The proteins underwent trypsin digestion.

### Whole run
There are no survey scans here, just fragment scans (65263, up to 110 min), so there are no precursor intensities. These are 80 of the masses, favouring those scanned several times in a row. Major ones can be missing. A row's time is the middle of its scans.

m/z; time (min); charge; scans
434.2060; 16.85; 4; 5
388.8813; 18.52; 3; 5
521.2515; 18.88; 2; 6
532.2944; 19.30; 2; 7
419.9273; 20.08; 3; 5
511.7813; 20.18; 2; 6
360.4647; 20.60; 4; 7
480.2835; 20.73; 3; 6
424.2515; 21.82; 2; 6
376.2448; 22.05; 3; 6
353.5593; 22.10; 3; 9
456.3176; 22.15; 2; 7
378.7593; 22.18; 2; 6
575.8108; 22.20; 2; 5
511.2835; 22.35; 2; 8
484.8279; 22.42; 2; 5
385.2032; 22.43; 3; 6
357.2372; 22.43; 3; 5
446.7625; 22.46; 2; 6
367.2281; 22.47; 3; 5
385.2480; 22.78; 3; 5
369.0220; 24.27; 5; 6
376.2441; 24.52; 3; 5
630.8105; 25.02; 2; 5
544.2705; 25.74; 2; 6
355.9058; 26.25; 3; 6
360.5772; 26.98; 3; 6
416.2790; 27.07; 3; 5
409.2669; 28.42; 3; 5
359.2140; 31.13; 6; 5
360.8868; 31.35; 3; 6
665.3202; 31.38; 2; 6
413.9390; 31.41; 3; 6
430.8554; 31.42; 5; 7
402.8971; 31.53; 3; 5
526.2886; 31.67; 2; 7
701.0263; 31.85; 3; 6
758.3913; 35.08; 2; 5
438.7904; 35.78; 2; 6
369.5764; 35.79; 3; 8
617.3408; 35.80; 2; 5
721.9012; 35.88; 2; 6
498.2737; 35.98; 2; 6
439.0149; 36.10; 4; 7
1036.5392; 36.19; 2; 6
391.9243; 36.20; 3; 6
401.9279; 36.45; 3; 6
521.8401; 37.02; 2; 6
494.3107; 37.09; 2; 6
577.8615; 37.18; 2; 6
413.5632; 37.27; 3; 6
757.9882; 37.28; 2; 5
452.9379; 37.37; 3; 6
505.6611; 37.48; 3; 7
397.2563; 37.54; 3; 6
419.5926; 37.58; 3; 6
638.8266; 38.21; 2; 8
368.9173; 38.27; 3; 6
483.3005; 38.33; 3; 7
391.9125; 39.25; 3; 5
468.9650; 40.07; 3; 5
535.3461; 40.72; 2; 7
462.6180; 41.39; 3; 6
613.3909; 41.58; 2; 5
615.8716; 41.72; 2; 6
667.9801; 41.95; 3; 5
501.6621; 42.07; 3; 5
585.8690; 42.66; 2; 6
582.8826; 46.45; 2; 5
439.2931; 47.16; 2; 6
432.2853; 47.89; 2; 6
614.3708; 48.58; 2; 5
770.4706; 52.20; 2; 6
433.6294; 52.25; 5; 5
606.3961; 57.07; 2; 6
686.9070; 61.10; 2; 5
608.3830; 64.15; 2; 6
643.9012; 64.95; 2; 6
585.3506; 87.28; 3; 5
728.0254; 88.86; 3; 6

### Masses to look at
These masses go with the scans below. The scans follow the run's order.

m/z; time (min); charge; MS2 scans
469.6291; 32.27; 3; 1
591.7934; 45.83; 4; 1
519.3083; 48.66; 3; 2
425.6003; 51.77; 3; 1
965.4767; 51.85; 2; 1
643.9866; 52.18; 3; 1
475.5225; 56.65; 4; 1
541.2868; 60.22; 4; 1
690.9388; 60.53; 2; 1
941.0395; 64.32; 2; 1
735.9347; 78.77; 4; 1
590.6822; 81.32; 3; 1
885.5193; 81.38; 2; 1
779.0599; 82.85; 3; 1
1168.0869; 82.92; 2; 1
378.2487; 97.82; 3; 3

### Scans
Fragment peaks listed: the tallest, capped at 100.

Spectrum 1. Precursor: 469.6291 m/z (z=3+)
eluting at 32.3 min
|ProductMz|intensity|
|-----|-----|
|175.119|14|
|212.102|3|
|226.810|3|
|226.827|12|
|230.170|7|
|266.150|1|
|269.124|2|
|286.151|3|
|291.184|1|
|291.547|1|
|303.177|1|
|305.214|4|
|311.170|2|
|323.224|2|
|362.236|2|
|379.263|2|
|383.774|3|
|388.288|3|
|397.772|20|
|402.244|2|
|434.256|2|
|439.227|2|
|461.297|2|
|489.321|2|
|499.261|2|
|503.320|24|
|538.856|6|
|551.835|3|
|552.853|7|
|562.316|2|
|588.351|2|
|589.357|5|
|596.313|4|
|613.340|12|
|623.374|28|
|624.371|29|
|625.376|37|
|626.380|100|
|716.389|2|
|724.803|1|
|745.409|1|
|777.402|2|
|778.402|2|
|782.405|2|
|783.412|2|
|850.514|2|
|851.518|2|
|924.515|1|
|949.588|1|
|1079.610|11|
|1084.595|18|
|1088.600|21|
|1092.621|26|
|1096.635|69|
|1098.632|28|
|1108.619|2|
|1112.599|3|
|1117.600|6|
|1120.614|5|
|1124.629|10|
Ion assignments:
y1 175.119
y2-NH3 286.151
y2 303.177
tag ion 305.214
b1 362.236
b2²⁺ 397.772
y3 402.244
y4-NH3 499.261
b4²⁺ 503.320
b5²⁺ 552.853
y5-NH3 596.313
y5 613.340
First choice: (tmtpro)-GK(tmtpro)PNVQR
Posterior probability: 0.99
Competing matches: none found

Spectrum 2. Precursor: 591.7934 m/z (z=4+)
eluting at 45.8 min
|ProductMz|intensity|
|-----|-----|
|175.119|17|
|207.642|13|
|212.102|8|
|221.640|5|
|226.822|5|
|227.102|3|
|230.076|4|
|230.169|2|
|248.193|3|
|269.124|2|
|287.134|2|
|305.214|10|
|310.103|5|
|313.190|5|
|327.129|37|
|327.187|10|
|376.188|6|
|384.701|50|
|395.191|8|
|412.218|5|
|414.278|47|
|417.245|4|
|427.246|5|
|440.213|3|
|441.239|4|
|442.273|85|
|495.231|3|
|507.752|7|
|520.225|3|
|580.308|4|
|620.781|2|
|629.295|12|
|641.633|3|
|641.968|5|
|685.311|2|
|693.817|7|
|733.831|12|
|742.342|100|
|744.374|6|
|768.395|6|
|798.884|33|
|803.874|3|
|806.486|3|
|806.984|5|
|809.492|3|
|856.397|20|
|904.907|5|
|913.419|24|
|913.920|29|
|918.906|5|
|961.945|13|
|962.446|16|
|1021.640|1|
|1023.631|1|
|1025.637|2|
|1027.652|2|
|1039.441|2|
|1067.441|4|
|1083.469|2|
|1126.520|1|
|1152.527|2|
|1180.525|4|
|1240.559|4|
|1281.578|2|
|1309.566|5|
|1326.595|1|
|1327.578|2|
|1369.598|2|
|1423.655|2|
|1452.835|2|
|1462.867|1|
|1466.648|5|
Ion assignments:
y1 175.119
int. PN 212.102
b1²⁺ 221.640
int. PE 227.102
int. ND 230.076
y2-NH3 287.134
tag ion 305.214
int. PND 327.129
b3²⁺ 327.187
b4-NH3²⁺ 376.188
b4²⁺ 384.701
a1 414.278
y3 417.245
int. PNDI 440.213
b5²⁺ 441.239
b1 442.273
y11³⁺ 495.231
y7²⁺ 507.752
y4 580.308
y9-NH3²⁺ 620.781
y9²⁺ 629.295
y15³⁺ 641.633
y15³⁺ M+1 641.968
y10²⁺ 693.817
y11-NH3²⁺ 733.831
y11²⁺ 742.342
b4 768.395
y12²⁺ 798.884
y13²⁺ 856.397
y14-NH3²⁺ 904.907
y14²⁺ 913.419
y14²⁺ M+1 913.920
y15²⁺ 961.945
y15²⁺ M+1 962.446
y8-NH3 1126.520
y9-NH3 1240.559
y10-NH3 1369.598
y11-NH3 1466.648
First choice: (tmtpro)-HPNDIPENERDYYLER
Posterior probability: 0.99
Competing matches: none found

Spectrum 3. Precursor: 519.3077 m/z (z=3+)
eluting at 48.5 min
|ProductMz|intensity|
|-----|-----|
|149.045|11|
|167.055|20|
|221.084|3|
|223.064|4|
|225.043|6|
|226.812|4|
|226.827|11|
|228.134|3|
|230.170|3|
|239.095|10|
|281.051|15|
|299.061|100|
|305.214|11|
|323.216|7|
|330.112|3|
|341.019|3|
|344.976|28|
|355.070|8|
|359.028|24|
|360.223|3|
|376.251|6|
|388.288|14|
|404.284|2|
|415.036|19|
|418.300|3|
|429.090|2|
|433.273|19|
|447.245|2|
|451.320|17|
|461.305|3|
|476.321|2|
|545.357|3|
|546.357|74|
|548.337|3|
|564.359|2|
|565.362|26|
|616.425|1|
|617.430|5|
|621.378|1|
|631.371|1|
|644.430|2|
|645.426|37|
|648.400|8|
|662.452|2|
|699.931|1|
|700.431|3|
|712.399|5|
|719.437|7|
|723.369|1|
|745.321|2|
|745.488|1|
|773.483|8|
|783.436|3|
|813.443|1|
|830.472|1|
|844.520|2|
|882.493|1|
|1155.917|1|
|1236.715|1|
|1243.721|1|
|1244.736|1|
Ion assignments:
tag ion 305.214
b1 376.251
b2 433.273
y1 451.320
b3 546.357
y2-NH3 548.337
y2 565.362
a4 617.430
b4 645.426
y3-CH4SO 648.400
y3 712.399
y4-CH4SO 719.437
a5 745.488
b5 773.483
y4 783.436
b6 844.520
First choice: (tmtpro)-AGLVQAM(ox)NK(tmtpro)
Posterior probability: 0.99
Competing matches: none found

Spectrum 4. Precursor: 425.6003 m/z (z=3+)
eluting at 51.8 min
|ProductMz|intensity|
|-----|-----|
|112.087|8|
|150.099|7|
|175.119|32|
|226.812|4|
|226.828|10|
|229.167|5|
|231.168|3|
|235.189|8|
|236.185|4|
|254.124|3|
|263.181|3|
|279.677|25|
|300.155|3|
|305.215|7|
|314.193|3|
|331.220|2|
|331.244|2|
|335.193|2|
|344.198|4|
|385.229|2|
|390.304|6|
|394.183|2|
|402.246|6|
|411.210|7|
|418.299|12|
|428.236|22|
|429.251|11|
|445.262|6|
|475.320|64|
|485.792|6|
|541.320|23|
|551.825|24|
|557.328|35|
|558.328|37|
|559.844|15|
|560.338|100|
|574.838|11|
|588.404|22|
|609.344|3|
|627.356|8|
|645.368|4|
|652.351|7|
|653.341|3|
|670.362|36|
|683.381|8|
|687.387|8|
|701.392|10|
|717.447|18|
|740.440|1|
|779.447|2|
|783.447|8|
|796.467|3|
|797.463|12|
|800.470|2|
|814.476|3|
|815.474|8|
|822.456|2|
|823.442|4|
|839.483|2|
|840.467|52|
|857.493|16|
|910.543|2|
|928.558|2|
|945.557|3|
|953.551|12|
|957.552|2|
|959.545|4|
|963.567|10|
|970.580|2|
Ion assignments:
imm R-NH3 112.087
y1 175.119
y4²⁺ 279.677
int. GIE 300.155
tag ion 305.215
y2-NH3 314.193
y2 331.220
y5-H2O²⁺ 335.193
y5²⁺ 344.198
a1 390.304
b1 418.299
y3-NH3 428.236
y7²⁺ 429.251
y3 445.262
b2 475.320
y4-NH3 541.320
b3 588.404
y5-NH3 670.362
y5 687.387
b4 717.447
y6-NH3 783.447
y6 800.470
y7-H2O 839.483
y7-NH3 840.467
y7 857.493
First choice: (tmtpro)-LGIEINRR
Posterior probability: 0.99
Competing matches: none found

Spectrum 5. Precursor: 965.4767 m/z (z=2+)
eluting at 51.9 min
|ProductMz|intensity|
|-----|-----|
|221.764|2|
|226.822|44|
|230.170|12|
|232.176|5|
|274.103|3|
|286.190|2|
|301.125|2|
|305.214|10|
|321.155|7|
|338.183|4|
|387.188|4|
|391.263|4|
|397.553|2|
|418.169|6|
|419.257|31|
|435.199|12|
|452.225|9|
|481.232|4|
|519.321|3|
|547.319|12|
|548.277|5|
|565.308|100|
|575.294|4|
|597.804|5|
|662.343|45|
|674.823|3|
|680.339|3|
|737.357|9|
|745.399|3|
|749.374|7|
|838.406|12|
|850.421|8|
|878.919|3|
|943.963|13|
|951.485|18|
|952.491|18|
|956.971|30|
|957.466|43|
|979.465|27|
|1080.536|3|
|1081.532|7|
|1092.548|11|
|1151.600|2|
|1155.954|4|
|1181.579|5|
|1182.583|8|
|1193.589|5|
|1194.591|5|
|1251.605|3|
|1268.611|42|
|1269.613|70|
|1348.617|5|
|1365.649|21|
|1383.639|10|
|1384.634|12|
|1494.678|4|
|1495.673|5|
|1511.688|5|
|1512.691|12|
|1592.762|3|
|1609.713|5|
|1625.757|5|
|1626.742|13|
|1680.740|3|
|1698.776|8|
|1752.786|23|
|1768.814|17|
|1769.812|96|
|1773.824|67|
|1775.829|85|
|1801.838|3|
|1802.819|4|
Ion assignments:
int. TGD 274.103
tag ion 305.214
y2-NH3 321.155
y2 338.183
int. LTGD 387.188
a1 391.263
b1 419.257
y3-NH3 435.199
y3 452.225
a2 519.321
b2 547.319
y4-NH3 548.277
y4 565.308
b3 662.343
y5 680.339
y6 737.357
b4 749.374
y7 838.406
b5 850.421
y8 951.485
y8 M+1 952.491
p-NH3²⁺ 956.971
p-NH3²⁺ M+1 957.466
b6 979.465
y9 1080.536
b7 1092.548
y10 1181.579
b8 1193.589
b8 M+1 1194.591
y11 1268.611
b10-NH3 1348.617
b10 1365.649
y12 1383.639
y12 M+1 1384.634
y13-NH3 1494.678
y13-NH3 M+1 1495.673
y13 1511.688
b12 1592.762
First choice: (tmtpro)-NQDSTELTGDINYR
Posterior probability: 0.99
Competing matches: none found

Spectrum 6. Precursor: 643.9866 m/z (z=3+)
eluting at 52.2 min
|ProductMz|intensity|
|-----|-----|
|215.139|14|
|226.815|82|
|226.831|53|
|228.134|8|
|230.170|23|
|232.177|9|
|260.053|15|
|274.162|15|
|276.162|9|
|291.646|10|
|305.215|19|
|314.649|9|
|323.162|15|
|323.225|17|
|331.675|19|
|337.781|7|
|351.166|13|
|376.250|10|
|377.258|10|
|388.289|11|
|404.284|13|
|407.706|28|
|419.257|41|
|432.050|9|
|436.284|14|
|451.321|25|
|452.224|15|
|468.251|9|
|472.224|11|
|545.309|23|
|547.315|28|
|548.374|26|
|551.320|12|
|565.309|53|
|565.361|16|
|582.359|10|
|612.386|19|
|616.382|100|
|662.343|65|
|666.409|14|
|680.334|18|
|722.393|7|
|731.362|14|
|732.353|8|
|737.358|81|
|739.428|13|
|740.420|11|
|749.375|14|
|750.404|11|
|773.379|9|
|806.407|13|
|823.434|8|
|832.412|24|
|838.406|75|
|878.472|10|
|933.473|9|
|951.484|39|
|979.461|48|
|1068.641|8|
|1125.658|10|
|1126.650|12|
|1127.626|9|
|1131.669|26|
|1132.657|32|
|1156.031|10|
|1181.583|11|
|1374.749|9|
Same neutral mass as scan 5, at another charge and at about the same time. Shared peaks include scan 5's b6, y3, y4, y5, y6, y7, y8 and y10.
Ion assignments:
tag ion 305.215
b1 419.257
y3 452.224
b2 547.315
y4 565.309
b3 662.343
y5 680.334
b4-H2O 731.362
b4-NH3 732.353
y6 737.358
b4 749.375
b5-H2O 832.412
y7 838.406
y8-H2O 933.473
y8 951.484
b6 979.461
y10 1181.583
First choice: (tmtpro)-NQDSTELTGDINYR
Posterior probability: 0.99
Competing matches: none found

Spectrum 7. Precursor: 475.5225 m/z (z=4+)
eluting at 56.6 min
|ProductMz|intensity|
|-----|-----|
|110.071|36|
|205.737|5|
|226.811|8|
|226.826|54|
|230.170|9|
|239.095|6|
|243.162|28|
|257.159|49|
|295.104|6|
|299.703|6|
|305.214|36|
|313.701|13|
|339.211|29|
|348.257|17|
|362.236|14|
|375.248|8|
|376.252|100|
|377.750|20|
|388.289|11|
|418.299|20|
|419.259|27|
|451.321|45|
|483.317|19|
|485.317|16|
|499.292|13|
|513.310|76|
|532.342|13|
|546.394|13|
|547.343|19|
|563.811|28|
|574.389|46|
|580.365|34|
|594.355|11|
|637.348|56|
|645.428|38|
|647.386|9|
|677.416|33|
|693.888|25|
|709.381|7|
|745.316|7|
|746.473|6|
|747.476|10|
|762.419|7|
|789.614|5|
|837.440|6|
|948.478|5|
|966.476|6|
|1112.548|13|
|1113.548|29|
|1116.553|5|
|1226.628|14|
Ion assignments:
imm H 110.071
b2²⁺ 257.159
tag ion 305.214
b3²⁺ 313.701
a1 348.257
b1 376.252
y3²⁺ 377.750
a2 485.317
y5²⁺ 499.292
b2 513.310
y6²⁺ 563.811
y7²⁺ 637.348
y8²⁺ 693.888
y9²⁺ 762.419
First choice: (tmtpro)-AHLFEQDFK(tmtpro)R
Posterior probability: 0.99
Competing matches: none found
Probably mixed in: (tmtpro)-LGVATPEK(tmtpro), 3+, precursor 474.96. Ions: y1 451.321, b3 574.389, y2 580.365, b4 645.428, y3 677.416, b5 746.473

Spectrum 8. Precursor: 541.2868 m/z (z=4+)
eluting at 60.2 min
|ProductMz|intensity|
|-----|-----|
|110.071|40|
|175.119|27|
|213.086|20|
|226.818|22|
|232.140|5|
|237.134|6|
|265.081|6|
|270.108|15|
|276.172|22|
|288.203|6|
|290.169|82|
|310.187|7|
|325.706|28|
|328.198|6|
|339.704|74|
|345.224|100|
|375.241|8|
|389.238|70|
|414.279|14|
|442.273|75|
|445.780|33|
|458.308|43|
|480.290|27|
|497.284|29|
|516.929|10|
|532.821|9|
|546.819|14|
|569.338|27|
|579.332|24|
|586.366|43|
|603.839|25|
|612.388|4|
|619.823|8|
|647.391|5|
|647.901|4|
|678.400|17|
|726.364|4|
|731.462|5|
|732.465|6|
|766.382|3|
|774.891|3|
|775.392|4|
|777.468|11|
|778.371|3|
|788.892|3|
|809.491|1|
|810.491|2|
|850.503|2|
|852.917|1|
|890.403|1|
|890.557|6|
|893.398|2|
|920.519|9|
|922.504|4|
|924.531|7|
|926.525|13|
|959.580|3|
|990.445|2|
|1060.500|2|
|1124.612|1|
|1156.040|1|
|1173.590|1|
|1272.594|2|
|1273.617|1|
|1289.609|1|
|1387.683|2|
Ion assignments: none made
First choice: unidentified

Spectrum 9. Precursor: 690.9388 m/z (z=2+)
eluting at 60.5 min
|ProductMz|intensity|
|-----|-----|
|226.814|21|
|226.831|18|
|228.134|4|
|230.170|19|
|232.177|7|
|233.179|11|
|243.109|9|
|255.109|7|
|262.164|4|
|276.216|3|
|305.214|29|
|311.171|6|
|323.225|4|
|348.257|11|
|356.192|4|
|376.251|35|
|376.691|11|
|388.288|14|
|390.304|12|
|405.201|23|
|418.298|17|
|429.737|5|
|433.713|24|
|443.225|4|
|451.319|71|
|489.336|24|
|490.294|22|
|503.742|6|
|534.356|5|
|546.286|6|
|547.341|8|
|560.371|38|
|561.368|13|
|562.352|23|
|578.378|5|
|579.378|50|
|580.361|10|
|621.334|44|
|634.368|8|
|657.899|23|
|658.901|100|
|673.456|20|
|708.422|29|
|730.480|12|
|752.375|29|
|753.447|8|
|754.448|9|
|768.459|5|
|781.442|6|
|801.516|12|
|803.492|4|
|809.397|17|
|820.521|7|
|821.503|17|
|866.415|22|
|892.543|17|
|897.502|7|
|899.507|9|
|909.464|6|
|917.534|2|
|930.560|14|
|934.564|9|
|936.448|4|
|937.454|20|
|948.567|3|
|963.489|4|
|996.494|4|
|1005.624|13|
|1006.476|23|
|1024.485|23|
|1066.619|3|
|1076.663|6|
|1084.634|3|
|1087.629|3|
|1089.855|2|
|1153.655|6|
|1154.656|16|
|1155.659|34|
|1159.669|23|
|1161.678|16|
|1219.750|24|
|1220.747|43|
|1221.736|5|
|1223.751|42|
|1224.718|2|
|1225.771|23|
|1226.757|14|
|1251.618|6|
Ion assignments:
tag ion 305.214
a1 348.257
b1 376.251
y1 451.319
b2 489.336
b3 560.371
y2-H2O 562.352
y2 580.361
y3-NH3 634.368
b4 673.456
y4 708.422
b5 730.480
b6 801.516
y5-H2O 803.492
y5 821.503
y6 892.543
b7 930.560
y7 1005.624
First choice: (tmtpro)-ALALGAEK(tmtpro)
Posterior probability: 0.99
Competing matches: none found
Probably mixed in: (tmtpro)-GQMMGGASINQIQK(tmtpro), 3+, precursor 691.05. Ions: b2 490.294, y2 579.378, b3 621.334, b4 752.375, b5 809.397, y4 820.521, b6 866.415, y5 934.564, b7 937.454, b8 1024.485, b10 1251.618

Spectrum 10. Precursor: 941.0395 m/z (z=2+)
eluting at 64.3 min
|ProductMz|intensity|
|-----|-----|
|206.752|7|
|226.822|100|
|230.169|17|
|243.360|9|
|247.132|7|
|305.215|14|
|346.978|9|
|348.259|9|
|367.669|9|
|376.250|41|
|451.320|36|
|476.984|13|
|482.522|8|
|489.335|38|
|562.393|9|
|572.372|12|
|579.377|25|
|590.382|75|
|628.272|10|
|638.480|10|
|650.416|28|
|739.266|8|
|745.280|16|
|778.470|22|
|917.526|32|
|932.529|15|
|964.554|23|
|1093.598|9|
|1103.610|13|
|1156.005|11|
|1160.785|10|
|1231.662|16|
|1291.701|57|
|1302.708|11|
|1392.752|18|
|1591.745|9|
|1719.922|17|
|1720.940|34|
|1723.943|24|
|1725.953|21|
Ion assignments:
tag ion 305.215
a1 348.259
b1 376.250
y1 451.320
b2 489.335
a3 562.393
b3-H2O 572.372
y2 579.377
b3 590.382
y3 650.416
y4 778.470
b6 917.526
p-NH3²⁺ 932.529
y5 964.554
y6 1093.598
b7 1103.610
b8 1231.662
y8 1291.701
b9 1302.708
y9 1392.752
First choice: (tmtpro)-ALTPTEWQAQK(tmtpro)
Posterior probability: 0.99
Competing matches: none found

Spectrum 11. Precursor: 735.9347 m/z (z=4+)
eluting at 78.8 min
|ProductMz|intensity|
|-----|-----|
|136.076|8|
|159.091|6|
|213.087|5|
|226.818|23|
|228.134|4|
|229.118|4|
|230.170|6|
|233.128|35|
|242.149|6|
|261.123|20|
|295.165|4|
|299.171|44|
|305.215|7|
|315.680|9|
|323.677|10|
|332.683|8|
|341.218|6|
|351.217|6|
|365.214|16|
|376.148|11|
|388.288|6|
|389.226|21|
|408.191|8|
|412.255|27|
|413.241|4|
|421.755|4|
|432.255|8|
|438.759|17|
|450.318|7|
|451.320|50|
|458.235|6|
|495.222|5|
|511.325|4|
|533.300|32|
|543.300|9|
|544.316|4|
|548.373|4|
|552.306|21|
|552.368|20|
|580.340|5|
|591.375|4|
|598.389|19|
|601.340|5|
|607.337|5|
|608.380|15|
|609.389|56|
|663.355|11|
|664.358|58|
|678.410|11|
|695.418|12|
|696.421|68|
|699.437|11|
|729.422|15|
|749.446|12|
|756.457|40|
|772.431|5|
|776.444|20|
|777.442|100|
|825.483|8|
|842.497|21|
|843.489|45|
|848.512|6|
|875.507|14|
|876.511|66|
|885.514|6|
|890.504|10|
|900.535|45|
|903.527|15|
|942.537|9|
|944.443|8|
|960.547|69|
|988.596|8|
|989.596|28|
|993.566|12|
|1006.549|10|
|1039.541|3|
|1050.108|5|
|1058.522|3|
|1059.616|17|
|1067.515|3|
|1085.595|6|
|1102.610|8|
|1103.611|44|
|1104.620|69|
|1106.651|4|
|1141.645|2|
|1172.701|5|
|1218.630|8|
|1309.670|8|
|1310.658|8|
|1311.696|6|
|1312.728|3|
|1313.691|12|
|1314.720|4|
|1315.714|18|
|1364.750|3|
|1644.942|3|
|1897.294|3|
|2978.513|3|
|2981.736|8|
Ion assignments:
tag ion 305.215
b2 533.300
y5 544.316
b4 729.422
y7 772.431
b5-NH3 825.483
b5 842.497
y14-NH3²⁺ 843.489
y8 885.514
y15²⁺ 900.535
y17²⁺ 993.566
y18²⁺ 1050.108
y19²⁺ 1106.651
b8 1141.645
First choice: (tmtpro)-NNPVLIGEPGVGK(tmtpro)TAIVEGLAQR
Posterior probability: 0.90
Competing matches: none found
Probably mixed in: (tmtpro)-SNTGLVIDPYFSGTK(tmtpro), 3+, precursor 736.41. Ions: y1 451.320, y2 552.368, b3 607.337, y3 609.389, b4 664.358, y4 696.421, b5 777.442, b6 876.511, b7 989.596, y6 1006.549, y7 1103.611, b8 1104.620, y8 1218.630

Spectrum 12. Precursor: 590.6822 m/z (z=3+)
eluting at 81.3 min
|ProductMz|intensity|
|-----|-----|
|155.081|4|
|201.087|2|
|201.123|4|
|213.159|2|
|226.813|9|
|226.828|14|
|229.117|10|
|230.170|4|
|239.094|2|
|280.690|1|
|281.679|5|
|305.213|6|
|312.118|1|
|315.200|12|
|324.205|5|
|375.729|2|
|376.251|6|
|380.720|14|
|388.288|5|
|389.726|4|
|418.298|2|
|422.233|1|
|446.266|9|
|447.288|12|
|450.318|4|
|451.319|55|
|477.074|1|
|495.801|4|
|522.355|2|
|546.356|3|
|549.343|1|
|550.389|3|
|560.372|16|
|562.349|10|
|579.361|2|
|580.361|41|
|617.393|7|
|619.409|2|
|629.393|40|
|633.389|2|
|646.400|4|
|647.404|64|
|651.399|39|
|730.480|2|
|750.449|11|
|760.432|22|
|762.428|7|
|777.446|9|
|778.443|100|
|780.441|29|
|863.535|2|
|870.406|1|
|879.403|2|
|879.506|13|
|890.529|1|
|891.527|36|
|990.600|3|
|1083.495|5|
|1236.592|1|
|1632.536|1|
Ion assignments:
int. EA 201.087
int. LS 201.123
int. IV 213.159
int. VE 229.117
y2-H2O²⁺ 281.679
tag ion 305.213
b1 376.251
b2 447.288
y1 451.319
b3 560.372
y2-H2O 562.349
y2 580.361
a4 619.409
b4-H2O 629.393
y3-H2O 633.389
b4 647.404
y3 651.399
a5 750.449
b5-H2O 760.432
y4-H2O 762.428
b5 778.443
y4 780.441
a6 863.535
y5 879.506
b6 891.527
b7 990.600
First choice: (tmtpro)-AALSMIVEAEK(tmtpro)
Posterior probability: 0.99
Competing matches: none found

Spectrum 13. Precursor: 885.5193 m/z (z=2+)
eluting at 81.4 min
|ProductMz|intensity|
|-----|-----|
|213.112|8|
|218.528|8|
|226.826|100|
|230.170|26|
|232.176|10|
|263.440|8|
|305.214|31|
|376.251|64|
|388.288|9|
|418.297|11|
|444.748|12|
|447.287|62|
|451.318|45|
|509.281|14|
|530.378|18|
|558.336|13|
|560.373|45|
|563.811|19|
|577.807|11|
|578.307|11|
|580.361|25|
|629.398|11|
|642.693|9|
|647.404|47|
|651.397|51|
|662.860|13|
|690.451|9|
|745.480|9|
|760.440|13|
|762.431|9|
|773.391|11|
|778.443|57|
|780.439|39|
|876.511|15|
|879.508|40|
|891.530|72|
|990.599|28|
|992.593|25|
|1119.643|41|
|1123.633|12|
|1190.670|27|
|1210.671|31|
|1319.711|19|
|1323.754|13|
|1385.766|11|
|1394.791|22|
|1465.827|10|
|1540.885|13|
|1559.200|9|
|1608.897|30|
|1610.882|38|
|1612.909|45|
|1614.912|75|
The same neutral mass as scan 12, in a different charge state and at about the same time. The peaks in common include that scan's b5, b6, b7, y1, y2, y3, y4 and y5.
Ion assignments:
tag ion 305.214
b1 376.251
b2 447.287
y1 451.318
b3 560.373
y2 580.361
b4-H2O 629.398
b4 647.404
y3 651.397
b5-H2O 760.440
y4-H2O 762.431
b5 778.443
y4 780.439
p-H2O²⁺ 876.511
y5 879.508
b6 891.530
b7 990.599
y6 992.593
b8 1119.643
y7 1123.633
b9 1190.670
y8 1210.671
b10 1319.711
y9 1323.754
y10 1394.791
First choice: (tmtpro)-AALSMIVEAEK(tmtpro)
Posterior probability: 0.99
Competing matches: none found

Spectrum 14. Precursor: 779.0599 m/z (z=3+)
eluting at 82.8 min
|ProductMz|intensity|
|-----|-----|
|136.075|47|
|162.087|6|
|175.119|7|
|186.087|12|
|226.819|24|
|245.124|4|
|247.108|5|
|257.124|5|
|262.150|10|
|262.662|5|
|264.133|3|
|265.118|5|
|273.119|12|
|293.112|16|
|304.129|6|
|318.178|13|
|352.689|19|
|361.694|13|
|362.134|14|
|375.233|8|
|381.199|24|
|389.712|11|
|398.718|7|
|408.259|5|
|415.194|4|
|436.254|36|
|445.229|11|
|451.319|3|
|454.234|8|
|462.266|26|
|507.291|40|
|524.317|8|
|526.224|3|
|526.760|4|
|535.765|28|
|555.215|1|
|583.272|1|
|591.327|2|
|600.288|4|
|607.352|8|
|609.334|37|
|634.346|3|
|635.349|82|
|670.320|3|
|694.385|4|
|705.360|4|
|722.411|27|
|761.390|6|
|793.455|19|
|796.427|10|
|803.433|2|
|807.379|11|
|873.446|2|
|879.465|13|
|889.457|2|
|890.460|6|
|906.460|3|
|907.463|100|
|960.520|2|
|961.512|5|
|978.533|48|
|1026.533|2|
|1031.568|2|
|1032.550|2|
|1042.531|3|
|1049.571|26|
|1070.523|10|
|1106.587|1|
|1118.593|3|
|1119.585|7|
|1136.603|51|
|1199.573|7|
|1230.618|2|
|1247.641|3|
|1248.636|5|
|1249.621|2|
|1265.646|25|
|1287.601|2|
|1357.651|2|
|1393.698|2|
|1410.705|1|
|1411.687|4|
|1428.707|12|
Ion assignments:
imm Y 136.075
y1 175.119
int. GQ 186.087
y2-NH3 245.124
int. AAN 257.124
y2 262.150
int. YE-CO 265.118
int. QSG 273.119
int. YE 293.112
y3 375.233
a1 408.259
b1 436.254
y4 462.266
b2 507.291
y5-H2O 591.327
a3 607.352
y5 609.334
b3 635.349
b4-NH3 705.360
y6 722.411
b5-H2O 761.390
y7 793.455
a6 879.465
b6-H2O 889.457
b6 907.463
y9-H2O 960.520
y9-NH3 961.512
y9 978.533
y10-H2O 1031.568
y10-NH3 1032.550
a7 1042.531
y10 1049.571
b7 1070.523
y11-H2O 1118.593
y11-NH3 1119.585
y11 1136.603
b8 1199.573
y12-H2O 1247.641
y12 1265.646
y13-H2O 1410.705
y13-NH3 1411.687
y13 1428.707
First choice: (tmtpro)-MAQSGQYESAANALFSLSR
Posterior probability: 0.99
Competing matches: none found

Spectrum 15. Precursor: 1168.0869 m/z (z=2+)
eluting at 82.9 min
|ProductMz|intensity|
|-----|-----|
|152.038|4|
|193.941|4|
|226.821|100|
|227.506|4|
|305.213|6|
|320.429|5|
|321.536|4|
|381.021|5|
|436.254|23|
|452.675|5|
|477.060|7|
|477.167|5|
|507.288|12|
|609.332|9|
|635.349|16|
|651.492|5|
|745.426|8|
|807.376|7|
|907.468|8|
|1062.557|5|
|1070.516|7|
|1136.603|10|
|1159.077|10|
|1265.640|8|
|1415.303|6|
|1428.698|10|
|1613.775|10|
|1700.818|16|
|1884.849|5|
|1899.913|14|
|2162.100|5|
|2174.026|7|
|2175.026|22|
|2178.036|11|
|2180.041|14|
Same neutral mass as scan 14, in a different charge state and at about the same time. Recurring here: that scan's b1, b2, b3, b6, b7, y5, y11 and y12.
Ion assignments:
tag ion 305.213
b1 436.254
b2 507.288
y5 609.332
b3 635.349
b6 907.468
b7 1070.516
y11 1136.603
p-H2O²⁺ 1159.077
y12 1265.640
b11 1428.698
b13 1613.775
y16 1700.818
y18 1899.913
First choice: (tmtpro)-MAQSGQYESAANALFSLSR
Posterior probability: 0.99
Competing matches: none found

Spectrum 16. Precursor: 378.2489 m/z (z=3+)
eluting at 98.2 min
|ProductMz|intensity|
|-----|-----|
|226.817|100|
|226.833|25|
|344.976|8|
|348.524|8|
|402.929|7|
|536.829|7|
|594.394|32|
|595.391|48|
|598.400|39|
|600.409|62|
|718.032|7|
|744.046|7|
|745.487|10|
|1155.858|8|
Ion assignments: none made
First choice: not identified

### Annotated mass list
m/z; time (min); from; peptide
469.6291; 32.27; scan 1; (tmtpro)-GK(tmtpro)PNVQR
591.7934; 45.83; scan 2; (tmtpro)-HPNDIPENERDYYLER
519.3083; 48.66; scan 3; (tmtpro)-AGLVQAM(ox)NK(tmtpro)
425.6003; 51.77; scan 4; (tmtpro)-LGIEINRR
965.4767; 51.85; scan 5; (tmtpro)-NQDSTELTGDINYR
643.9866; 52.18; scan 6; (tmtpro)-NQDSTELTGDINYR
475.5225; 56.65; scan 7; (tmtpro)-AHLFEQDFK(tmtpro)R
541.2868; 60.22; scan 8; no label
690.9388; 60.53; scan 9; (tmtpro)-ALALGAEK(tmtpro)
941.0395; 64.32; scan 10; (tmtpro)-ALTPTEWQAQK(tmtpro)
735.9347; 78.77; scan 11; (tmtpro)-NNPVLIGEPGVGK(tmtpro)TAIVEGLAQR
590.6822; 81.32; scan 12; (tmtpro)-AALSMIVEAEK(tmtpro)
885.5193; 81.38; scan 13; (tmtpro)-AALSMIVEAEK(tmtpro)
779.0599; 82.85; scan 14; (tmtpro)-MAQSGQYESAANALFSLSR
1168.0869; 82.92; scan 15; (tmtpro)-MAQSGQYESAANALFSLSR
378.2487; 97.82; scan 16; no label